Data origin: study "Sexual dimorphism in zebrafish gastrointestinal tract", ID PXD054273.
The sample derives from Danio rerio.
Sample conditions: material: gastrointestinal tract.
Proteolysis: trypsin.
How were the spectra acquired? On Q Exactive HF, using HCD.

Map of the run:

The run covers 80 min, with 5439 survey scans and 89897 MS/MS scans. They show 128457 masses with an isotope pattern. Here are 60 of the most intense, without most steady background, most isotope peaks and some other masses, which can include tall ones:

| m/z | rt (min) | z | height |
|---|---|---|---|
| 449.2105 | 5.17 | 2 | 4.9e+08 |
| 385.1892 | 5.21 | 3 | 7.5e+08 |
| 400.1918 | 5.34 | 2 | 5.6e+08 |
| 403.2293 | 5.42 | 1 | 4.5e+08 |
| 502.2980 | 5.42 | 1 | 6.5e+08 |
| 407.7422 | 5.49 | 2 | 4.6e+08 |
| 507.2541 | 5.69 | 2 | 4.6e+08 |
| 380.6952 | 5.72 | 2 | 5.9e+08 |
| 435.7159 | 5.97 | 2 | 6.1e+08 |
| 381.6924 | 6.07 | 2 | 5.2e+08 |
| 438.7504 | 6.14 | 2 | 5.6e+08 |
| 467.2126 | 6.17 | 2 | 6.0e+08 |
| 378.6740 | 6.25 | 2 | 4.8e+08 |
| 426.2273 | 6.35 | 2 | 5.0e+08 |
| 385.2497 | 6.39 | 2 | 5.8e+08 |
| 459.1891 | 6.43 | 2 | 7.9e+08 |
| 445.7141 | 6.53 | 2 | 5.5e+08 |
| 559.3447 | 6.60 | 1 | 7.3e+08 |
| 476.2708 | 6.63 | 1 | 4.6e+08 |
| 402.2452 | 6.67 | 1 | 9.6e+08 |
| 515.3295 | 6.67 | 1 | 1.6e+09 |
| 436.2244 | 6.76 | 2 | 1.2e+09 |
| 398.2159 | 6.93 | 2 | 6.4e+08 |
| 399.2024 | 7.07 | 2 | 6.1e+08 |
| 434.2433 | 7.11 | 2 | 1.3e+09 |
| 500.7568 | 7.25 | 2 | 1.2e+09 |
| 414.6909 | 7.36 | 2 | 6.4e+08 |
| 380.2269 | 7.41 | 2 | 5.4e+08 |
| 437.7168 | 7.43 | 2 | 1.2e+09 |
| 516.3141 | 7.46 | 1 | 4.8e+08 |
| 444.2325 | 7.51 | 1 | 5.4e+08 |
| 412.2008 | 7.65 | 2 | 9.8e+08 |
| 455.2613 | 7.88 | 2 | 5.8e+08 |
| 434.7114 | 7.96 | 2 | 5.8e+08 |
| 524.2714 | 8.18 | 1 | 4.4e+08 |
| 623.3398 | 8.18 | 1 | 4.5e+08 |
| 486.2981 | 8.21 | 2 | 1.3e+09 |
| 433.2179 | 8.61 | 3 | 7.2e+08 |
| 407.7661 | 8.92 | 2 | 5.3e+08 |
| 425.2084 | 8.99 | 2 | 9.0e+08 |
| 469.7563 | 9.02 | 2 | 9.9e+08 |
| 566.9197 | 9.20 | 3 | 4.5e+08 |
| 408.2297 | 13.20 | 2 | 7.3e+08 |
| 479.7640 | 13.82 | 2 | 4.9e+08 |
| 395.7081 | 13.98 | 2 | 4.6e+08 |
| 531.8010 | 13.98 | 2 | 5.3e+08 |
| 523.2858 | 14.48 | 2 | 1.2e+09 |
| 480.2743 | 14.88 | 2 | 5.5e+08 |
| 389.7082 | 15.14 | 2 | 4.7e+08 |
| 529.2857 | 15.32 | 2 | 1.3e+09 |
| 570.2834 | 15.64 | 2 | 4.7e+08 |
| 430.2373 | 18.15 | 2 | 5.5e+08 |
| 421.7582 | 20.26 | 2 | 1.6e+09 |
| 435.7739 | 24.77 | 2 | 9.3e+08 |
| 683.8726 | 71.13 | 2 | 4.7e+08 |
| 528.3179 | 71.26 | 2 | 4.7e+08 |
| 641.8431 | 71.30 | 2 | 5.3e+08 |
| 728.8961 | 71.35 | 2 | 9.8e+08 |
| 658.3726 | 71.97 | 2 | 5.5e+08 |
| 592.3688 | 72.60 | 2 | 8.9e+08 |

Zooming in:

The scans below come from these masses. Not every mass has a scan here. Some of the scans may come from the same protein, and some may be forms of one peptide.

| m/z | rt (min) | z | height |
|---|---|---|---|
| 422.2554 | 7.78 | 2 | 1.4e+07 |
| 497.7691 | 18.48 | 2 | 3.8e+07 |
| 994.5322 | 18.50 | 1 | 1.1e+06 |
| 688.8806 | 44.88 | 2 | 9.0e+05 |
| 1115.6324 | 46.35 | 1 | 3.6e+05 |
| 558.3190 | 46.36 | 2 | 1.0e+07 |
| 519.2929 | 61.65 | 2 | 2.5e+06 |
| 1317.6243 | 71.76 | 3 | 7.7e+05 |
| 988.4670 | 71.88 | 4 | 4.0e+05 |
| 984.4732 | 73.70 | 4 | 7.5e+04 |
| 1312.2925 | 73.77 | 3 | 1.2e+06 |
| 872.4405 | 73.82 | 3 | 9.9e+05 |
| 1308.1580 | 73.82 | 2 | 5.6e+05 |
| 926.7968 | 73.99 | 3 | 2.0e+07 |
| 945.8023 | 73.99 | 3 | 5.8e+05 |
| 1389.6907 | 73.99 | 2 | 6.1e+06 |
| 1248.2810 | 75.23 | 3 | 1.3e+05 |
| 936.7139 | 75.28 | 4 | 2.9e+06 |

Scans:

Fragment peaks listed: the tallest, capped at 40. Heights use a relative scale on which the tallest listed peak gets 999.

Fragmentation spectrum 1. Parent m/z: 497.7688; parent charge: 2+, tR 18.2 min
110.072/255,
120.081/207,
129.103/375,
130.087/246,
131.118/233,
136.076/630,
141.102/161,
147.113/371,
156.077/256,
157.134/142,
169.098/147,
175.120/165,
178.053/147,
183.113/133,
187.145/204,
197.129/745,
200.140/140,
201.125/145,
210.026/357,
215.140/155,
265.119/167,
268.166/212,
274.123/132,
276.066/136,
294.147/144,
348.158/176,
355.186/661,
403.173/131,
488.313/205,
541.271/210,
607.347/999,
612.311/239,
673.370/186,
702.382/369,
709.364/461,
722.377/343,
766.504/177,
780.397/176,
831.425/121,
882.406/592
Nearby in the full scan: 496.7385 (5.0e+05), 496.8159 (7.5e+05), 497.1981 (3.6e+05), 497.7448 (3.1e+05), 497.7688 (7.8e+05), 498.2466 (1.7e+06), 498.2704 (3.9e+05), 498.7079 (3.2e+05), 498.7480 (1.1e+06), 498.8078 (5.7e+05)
Peak labels:
156.077,y1 +H
541.271,y5
612.311,y6 +A
709.364,y7 +P
355.186,y7^2+
780.397,y8 +A
215.140,b2 +LT
197.129,b2-H2O
268.166,b3-H2O
187.145,a2
110.072,Imm-H
First choice: LTAPASLNAH - 99%
Protein: chymotrypsin (ctrb.3, Q561U4)

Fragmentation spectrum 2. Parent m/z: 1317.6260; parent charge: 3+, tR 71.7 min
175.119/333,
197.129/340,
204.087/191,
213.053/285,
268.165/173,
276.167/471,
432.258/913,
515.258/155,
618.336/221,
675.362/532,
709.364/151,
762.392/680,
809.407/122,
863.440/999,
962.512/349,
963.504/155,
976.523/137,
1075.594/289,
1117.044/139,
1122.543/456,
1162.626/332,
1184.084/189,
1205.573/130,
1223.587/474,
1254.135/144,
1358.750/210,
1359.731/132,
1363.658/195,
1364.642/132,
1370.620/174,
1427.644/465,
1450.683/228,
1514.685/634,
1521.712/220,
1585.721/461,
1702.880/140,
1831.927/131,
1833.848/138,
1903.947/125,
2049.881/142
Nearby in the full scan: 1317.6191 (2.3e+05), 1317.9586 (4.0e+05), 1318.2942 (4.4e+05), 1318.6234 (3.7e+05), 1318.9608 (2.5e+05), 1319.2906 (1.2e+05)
Peak labels:
175.119,y1 +R
276.167,y2 +T
432.258,y4 +GV
618.336,y5 +W
675.362,y6 +G
762.392,y7 +S
863.440,y8 +T
962.512,y9 +V
1122.543,y10 +C(cam)
1223.587,y11 +T
1370.620,y12 +M(ox)
1427.644,y13 +G
1514.685,y14 +S
1585.721,y15 +A
976.523,b10
1075.594,b11 +V
1162.626,b12 +S
1358.750,b14 +PV
1831.927,b18
1364.642,b27^2+
1205.573,y11-H2O
1450.683,y14-CH4SO
1521.712,y15-CH4SO
197.129,b2-H2O
268.165,b3-H2O
First choice: LTAPASLNAHVSPVC(cam)LAEASDNFASGM(ox)TC(cam)VTSGWGVTR - 99%
Protein: chymotrypsin (ctrb.3, Q561U4)

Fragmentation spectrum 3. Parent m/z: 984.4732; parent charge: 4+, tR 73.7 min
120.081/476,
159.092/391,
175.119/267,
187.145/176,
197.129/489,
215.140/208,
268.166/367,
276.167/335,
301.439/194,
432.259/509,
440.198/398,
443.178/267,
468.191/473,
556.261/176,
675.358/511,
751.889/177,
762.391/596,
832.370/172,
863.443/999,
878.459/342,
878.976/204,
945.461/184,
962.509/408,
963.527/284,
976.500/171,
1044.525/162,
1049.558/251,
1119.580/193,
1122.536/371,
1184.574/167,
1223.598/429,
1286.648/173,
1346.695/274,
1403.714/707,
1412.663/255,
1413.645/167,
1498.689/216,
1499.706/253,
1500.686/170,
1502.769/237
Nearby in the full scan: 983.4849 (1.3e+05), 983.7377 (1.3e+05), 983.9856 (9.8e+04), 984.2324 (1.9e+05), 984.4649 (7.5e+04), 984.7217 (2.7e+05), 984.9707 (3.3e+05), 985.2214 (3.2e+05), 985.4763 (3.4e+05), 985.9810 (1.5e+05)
Compared with scan 2, the neutral mass is about 15.99 Da lighter. The peaks in common include scan 2's y2, y4, y6, y7, y8, y9, y10 and y11. Moved by the same mass: that scan's y14 to 1498.689.
Peak labels:
175.119,y1 +R
276.167,y2 +T
432.259,y4 +GV
675.358,y6 +GW
762.391,y7 +S
863.443,y8 +T
962.509,y9 +V
1122.536,y10 +C(cam)
1223.598,y11 +T
1498.689,y14 +SGM
215.140,b2 +LT
197.129,b2-H2O
268.166,b3-H2O
1044.525,b21-NH3^2+
187.145,a2
120.081,Imm-F
159.092,Imm-W
First choice: LTAPASLNAHVSPVC(cam)LAEASDNFASGMTC(cam)VTSGWGVTR - 90%
Protein: chymotrypsin (ctrb.3, Q561U4)

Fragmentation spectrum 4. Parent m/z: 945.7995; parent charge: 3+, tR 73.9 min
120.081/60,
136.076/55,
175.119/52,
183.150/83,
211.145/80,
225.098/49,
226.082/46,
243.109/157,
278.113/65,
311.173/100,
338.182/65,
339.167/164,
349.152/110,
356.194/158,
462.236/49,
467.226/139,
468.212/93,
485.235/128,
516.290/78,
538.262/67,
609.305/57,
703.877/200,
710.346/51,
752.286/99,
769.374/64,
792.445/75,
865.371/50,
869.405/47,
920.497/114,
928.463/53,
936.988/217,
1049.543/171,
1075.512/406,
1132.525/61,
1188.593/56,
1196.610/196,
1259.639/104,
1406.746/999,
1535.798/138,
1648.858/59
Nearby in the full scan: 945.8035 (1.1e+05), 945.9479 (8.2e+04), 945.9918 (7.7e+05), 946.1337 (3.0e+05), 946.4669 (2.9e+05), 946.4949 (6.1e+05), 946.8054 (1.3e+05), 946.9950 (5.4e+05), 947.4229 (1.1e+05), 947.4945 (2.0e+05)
Peak labels:
752.286,y6
865.371,y7 +L
1075.512,y9 +PL
538.262,y9^2+
1188.593,y10 +L
1259.639,y11 +A
278.113,b2 +YN
349.152,b3 +A
462.236,b4 +L
609.305,b5 +F
710.346,b6 +T
356.194,internal QQV
120.081,Imm-F
136.076,Imm-Y
First choice: YNALFTPD(cam)ELQQVALPLLSNEDC(cam)K - 20% or YNALFTPDE(cam)LQQVALPLLSNEDC(cam)K - 15% or anything else - 65%
The peaks do not settle the modification site.
Protein: chymotrypsin (ctrb.3, Q561U4), if the peptide is right

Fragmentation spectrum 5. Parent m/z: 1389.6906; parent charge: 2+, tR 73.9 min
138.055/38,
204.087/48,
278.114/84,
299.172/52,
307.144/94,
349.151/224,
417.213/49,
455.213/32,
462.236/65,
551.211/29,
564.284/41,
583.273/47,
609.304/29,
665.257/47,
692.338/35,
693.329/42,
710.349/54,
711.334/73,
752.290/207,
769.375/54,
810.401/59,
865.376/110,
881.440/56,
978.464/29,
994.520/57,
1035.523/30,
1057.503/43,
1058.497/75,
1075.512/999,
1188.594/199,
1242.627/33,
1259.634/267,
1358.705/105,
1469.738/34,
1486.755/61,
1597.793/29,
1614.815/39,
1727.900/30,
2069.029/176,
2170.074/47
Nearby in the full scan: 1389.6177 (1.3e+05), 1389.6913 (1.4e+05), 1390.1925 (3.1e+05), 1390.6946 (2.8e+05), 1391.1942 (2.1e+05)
Peak labels:
307.144,y2 +C(cam)K
551.211,y4 +ED
665.257,y5 +N
752.290,y6 +S
865.376,y7 +L
978.464,y8 +L
1075.512,y9 +P
1188.594,y10 +L
1259.634,y11 +A
1358.705,y12 +V
1486.755,y13 +Q
1614.815,y14 +Q
1727.900,y15 +L
2069.029,y18 +PDE
2170.074,y19 +T
278.114,b2 +YN
349.151,b3 +A
462.236,b4 +L
609.304,b5 +F
710.349,b6 +T
1057.503,y9-H2O
1469.738,y13-NH3
1597.793,y14-NH3
692.338,b6-H2O
693.329,b6-NH3
299.172,internal NAL
455.213,internal PDEL
583.273,internal PDELQ
711.334,internal PDELQQ
First choice: YNALFTPDELQQVALPLLSNEDC(cam)K - 99%
Protein: chymotrypsin (ctrb.3, Q561U4)

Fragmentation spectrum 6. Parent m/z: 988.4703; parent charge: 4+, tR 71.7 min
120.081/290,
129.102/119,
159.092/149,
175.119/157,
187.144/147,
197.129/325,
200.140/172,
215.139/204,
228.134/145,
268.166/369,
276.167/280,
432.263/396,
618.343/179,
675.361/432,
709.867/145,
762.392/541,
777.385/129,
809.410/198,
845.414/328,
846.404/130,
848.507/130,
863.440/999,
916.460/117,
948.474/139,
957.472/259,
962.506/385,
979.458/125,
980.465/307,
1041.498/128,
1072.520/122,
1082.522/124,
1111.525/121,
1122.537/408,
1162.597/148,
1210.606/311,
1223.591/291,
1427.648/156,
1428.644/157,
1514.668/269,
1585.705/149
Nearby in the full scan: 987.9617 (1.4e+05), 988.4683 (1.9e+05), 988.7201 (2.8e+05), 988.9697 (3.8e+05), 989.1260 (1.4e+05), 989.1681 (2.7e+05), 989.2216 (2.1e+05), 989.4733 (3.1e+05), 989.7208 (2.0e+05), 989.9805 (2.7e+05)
The same neutral mass as scan 2, in a different charge state and at about the same time. Shared peaks include that scan's y7, y8, y9, y10, y11, y13, y14 and y15.
Peak labels:
175.119,y1 +R
276.167,y2 +T
432.263,y4 +GV
618.343,y5 +W
675.361,y6 +G
762.392,y7 +S
863.440,y8 +T
962.506,y9 +V
1122.537,y10 +C(cam)
1223.591,y11 +T
1427.648,y13 +GM(ox)
1514.668,y14 +S
1585.705,y15 +A
215.139,b2 +LT
916.460,b18^2+
845.414,y8-H2O
846.404,y8-NH3
197.129,b2-H2O
268.166,b3-H2O
187.144,a2
200.140,internal LN-CO
228.134,internal LN
120.081,Imm-F
159.092,Imm-W
1428.644,y13 13C
First choice: LTAPASLNAHVSPVC(cam)LAEASDNFASGM(ox)TC(cam)VTSGWGVTR - 90%
Protein: chymotrypsin (ctrb.3, Q561U4)

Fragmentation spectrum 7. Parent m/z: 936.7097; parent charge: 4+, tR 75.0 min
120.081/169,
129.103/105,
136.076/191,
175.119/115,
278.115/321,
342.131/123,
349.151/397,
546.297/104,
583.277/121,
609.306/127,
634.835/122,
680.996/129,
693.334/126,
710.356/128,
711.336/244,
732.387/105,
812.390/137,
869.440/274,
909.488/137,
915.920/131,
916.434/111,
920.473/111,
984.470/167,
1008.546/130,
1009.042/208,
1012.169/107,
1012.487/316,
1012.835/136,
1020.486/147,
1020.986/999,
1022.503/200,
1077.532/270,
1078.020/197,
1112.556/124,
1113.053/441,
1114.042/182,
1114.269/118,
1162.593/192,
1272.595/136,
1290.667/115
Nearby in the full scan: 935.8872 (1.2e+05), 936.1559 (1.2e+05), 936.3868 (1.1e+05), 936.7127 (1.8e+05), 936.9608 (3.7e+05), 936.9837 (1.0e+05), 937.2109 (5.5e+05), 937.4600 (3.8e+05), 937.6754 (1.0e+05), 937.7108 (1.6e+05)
Compared with scan 5, this peptide measures about 965.44 Da heavier. The peaks in common include that scan's b2, b3, b5 and b6. Shifted by that mass: scan 5's y2 to 1272.595 (y10 here).
Peak labels:
175.119,y1 +R
546.297,y5
732.387,y6 +W
869.440,y7 +H
984.470,y8 +N(deam)
1112.556,y9 +K
1272.595,y10 +C(cam)
915.920,y15^2+
1020.986,y17^2+ +PL
680.996,y17^3+
1077.532,y18^2+ +L
1113.053,y19^2+ +A
1162.593,y20^2+ +V
1012.169,y26^3+
278.115,b2 +YN
349.151,b3 +A
609.306,b5 +LF
710.356,b6 +T
1012.487,y17-NH3^2+
693.334,b6-NH3
342.131,internal PDE
583.277,internal PDELQ
711.336,internal PDELQQ
120.081,Imm-F
136.076,Imm-Y
First choice: YNALFTPDELQQVALPLLSNEDC(cam)KN(deam)HWGSNIR - 98%
Protein: chymotrypsin (ctrb.3, Q561U4)

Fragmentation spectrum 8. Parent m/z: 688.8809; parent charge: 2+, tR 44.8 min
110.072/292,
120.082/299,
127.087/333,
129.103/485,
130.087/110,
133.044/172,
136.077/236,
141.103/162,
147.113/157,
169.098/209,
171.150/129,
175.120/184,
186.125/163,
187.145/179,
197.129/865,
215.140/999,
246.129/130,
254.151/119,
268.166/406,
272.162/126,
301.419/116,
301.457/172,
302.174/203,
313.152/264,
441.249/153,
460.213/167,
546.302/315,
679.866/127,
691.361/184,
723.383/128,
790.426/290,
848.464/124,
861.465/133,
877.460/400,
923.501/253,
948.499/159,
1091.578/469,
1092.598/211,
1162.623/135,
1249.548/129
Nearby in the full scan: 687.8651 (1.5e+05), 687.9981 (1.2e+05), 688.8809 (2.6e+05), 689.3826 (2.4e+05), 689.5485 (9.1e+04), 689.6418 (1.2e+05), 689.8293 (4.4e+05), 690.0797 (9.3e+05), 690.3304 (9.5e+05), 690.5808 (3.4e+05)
Against scan 1, this peptide measures about 382.22 Da heavier. Recurring here: that scan's b2. Moved by the same mass, divided by the ion's charge: that scan's y5 to 923.501 (y9 here), y7 to 1091.578 (y11 here), y7^2+ to 546.302 (y11^2+ here).
Peak labels:
302.174,y3 +SPV
723.383,y7
923.501,y9 +SL
1091.578,y11 +PA
546.302,y11^2+
215.140,b2 +LT
1162.623,b12
197.129,b2-H2O
268.166,b3-H2O
187.145,a2
679.866,prec-H2O^2+
141.103,internal AP-CO
169.098,internal AP
254.151,internal ASL-H2O
272.162,internal ASL
110.072,Imm-H
First choice: LTAPASLNAHVSPV - 85% or anything else - 15%
Protein: chymotrypsin (ctrb.3, Q561U4)

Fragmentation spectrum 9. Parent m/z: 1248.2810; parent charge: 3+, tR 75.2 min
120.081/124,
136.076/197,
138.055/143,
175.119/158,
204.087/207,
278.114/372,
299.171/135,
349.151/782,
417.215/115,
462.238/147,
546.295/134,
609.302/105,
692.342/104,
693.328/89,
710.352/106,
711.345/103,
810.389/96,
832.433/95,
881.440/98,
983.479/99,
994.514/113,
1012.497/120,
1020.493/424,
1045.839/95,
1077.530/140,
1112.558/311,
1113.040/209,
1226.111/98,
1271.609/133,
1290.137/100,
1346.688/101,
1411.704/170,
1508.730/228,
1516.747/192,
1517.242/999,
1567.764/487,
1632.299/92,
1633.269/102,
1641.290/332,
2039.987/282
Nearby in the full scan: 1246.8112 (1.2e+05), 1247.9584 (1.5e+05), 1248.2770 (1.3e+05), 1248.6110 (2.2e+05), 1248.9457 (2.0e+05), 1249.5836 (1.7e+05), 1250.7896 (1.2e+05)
Against scan 7, this peptide measures about 0.99 Da lighter. Shared peaks include scan 7's b2, b3, b5, b6, y1 and y5. Moved by the same mass, divided by the ion's charge: that scan's y8 to 983.479, y10 to 1271.609, y17^2+ to 1020.493, y19^2+ to 1112.558.
Peak labels:
175.119,y1 +R
546.295,y5
983.479,y8 +NHW
1271.609,y10 +C(cam)K
2039.987,y17
1020.493,y17^2+
1112.558,y19^2+ +AL
1226.111,y21^2+ +QV
1290.137,y22^2+ +Q
1346.688,y23^2+ +L
1517.242,y26^2+ +PDE
1567.764,y27^2+ +T
1641.290,y28^2+ +F
278.114,b2 +YN
349.151,b3 +A
462.238,b4 +L
609.302,b5 +F
710.352,b6 +T
1508.730,y26-NH3^2+
1632.299,y28-H2O^2+
692.342,b6-H2O
693.328,b6-NH3
299.171,internal NAL
120.081,Imm-F
136.076,Imm-Y
First choice: YNALFTPDELQQVALPLLSNEDC(cam)KNHWGSNIR - 90%
Protein: chymotrypsin (ctrb.3, Q561U4)

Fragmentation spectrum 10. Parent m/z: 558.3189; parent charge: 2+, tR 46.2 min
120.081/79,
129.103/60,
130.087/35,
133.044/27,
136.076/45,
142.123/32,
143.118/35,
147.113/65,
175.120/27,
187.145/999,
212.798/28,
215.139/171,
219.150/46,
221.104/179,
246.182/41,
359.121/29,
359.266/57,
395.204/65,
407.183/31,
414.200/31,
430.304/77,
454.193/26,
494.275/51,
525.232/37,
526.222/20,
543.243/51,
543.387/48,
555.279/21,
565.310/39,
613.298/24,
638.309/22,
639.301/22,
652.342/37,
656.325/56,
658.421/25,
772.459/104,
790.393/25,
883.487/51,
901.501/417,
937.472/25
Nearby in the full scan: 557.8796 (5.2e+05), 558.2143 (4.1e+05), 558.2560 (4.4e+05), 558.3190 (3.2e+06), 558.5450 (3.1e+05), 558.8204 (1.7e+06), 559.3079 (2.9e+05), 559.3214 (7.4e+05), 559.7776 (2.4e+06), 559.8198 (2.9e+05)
Peak labels:
147.113,y1 +K
246.182,y2 +V
359.266,y3 +L
430.304,y4 +A
543.387,y5 +I
658.421,y6 +D
772.459,y7 +N
901.501,y8 +E
215.139,b2 +TI
129.103,y1-H2O
130.087,y1-NH3
883.487,y8-H2O
187.145,a2
359.121,internal END
414.200,internal NDIA
First choice: TIENDIALVK - 99%
Protein: chymotrypsin (ctrb.3, Q561U4)

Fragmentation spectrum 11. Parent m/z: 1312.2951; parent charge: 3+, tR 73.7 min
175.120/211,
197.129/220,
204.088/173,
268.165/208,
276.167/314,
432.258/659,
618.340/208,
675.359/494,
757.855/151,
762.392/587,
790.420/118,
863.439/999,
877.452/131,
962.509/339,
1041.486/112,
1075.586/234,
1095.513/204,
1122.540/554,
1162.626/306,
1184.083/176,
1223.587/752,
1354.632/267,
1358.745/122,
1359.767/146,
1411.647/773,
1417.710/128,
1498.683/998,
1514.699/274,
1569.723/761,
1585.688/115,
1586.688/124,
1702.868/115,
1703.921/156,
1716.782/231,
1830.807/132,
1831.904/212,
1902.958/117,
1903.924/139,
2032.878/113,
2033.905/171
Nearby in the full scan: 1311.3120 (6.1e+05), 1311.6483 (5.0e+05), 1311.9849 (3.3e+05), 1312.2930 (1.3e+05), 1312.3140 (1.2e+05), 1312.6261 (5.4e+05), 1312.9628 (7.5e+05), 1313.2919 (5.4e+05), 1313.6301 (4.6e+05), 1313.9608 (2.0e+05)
The same neutral mass as scan 3, at another charge and at about the same time. Recurring here: that scan's y4, y6, y7, y8, y9, y10, y11 and y14.
Peak labels:
175.120,y1 +R
276.167,y2 +T
432.258,y4 +GV
618.340,y5 +W
675.359,y6 +G
762.392,y7 +S
863.439,y8 +T
962.509,y9 +V
1122.540,y10 +C(cam)
1223.587,y11 +T
1354.632,y12 +M
1411.647,y13 +G
1498.683,y14 +S
1569.723,y15 +A
1716.782,y16 +F
2032.878,y19 +SDN
1075.586,b11
1162.626,b12 +S
1358.745,b14 +PV
1902.958,b19
197.129,b2-H2O
268.165,b3-H2O
First choice: LTAPASLNAHVSPVC(cam)LAEASDNFASGMTC(cam)VTSGWGVTR - 99%
Protein: chymotrypsin (ctrb.3, Q561U4)

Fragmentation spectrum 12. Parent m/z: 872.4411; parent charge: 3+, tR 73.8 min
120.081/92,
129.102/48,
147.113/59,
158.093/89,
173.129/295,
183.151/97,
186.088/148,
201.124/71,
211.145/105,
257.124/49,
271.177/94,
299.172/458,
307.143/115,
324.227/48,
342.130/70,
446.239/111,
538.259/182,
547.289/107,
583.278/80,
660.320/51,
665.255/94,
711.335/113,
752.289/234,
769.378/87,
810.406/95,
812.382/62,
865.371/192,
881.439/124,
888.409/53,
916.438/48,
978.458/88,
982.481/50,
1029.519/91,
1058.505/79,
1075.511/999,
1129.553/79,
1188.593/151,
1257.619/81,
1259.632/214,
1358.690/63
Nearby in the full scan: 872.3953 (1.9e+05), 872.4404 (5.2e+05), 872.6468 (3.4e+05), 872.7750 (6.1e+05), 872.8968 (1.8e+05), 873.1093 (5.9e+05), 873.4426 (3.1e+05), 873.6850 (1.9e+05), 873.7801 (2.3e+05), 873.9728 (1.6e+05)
Against scan 5, the neutral mass is about 163.07 Da lighter. The peaks in common include that scan's y5, y6, y7, y8, y9, y10, y11 and y12. Moved by the same mass: scan 5's b3 to 186.088 (b2 here), b4 to 299.172 (b3 here), b5 to 446.239 (b4 here), b6 to 547.289 (b5 here).
Peak labels:
147.113,y1 +K
307.143,y2 +C(cam)
665.255,y5 +NED
752.289,y6 +S
865.371,y7 +L
978.458,y8 +L
1075.511,y9 +P
538.259,y9^2+
1188.593,y10 +L
1259.632,y11 +A
1358.690,y12 +V
186.088,b2 +NA
299.172,b3 +L
446.239,b4 +F
547.289,b5 +T
888.409,b8 +PDE
1129.553,b10 +LQ
1257.619,b11 +Q
129.102,y1-H2O
158.093,a2
271.177,a3
173.129,internal LS-CO
183.151,internal LP-CO
201.124,internal LS
211.145,internal LP
257.124,internal QQ
324.227,internal LPL
342.130,internal PDE
711.335,internal PDELQQ
120.081,Imm-F
First choice: NALFTPDELQQVALPLLSNEDC(cam)K - 99%
Protein: chymotrypsin (ctrb.3, Q561U4)

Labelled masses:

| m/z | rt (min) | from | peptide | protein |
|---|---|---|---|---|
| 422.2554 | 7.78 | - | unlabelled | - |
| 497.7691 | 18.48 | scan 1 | LTAPASLNAH | ctrb.3 |
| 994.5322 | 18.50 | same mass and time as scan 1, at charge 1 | LTAPASLNAH | ctrb.3 |
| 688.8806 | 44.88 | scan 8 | LTAPASLNAHVSPV | ctrb.3 |
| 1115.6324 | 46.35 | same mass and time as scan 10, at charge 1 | TIENDIALVK | ctrb.3 |
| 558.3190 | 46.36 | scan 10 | TIENDIALVK | ctrb.3 |
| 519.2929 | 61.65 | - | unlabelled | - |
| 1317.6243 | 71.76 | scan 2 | LTAPASLNAHVSPVC(cam)LAEASDNFASGM(ox)TC(cam)VTSGWGVTR | ctrb.3 |
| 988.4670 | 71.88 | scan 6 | LTAPASLNAHVSPVC(cam)LAEASDNFASGM(ox)TC(cam)VTSGWGVTR | ctrb.3 |
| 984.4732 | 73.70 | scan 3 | LTAPASLNAHVSPVC(cam)LAEASDNFASGMTC(cam)VTSGWGVTR | ctrb.3 |
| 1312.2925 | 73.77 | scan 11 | LTAPASLNAHVSPVC(cam)LAEASDNFASGMTC(cam)VTSGWGVTR | ctrb.3 |
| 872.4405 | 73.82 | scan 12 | NALFTPDELQQVALPLLSNEDC(cam)K | ctrb.3 |
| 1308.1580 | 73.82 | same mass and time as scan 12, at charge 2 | NALFTPDELQQVALPLLSNEDC(cam)K | ctrb.3 |
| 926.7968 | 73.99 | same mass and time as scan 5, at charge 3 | YNALFTPDELQQVALPLLSNEDC(cam)K | ctrb.3 |
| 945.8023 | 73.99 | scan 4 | YNALFTPD(cam)ELQQVALPLLSNEDC(cam)K (only a guess) | ctrb.3, if the peptide is right |
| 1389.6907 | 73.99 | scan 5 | YNALFTPDELQQVALPLLSNEDC(cam)K | ctrb.3 |
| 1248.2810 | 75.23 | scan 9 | YNALFTPDELQQVALPLLSNEDC(cam)KNHWGSNIR | ctrb.3 |
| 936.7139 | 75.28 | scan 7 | YNALFTPDELQQVALPLLSNEDC(cam)KN(deam)HWGSNIR | ctrb.3 |

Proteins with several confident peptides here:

- Scans 1, 2, 3, 5, 6, 7, 8, 9, 10, 11 and 12: 7 peptides of chymotrypsin (ctrb.3, Q561U4). These scans cover residues 118-197 of its 265 residues. Scan 4 may belong here too.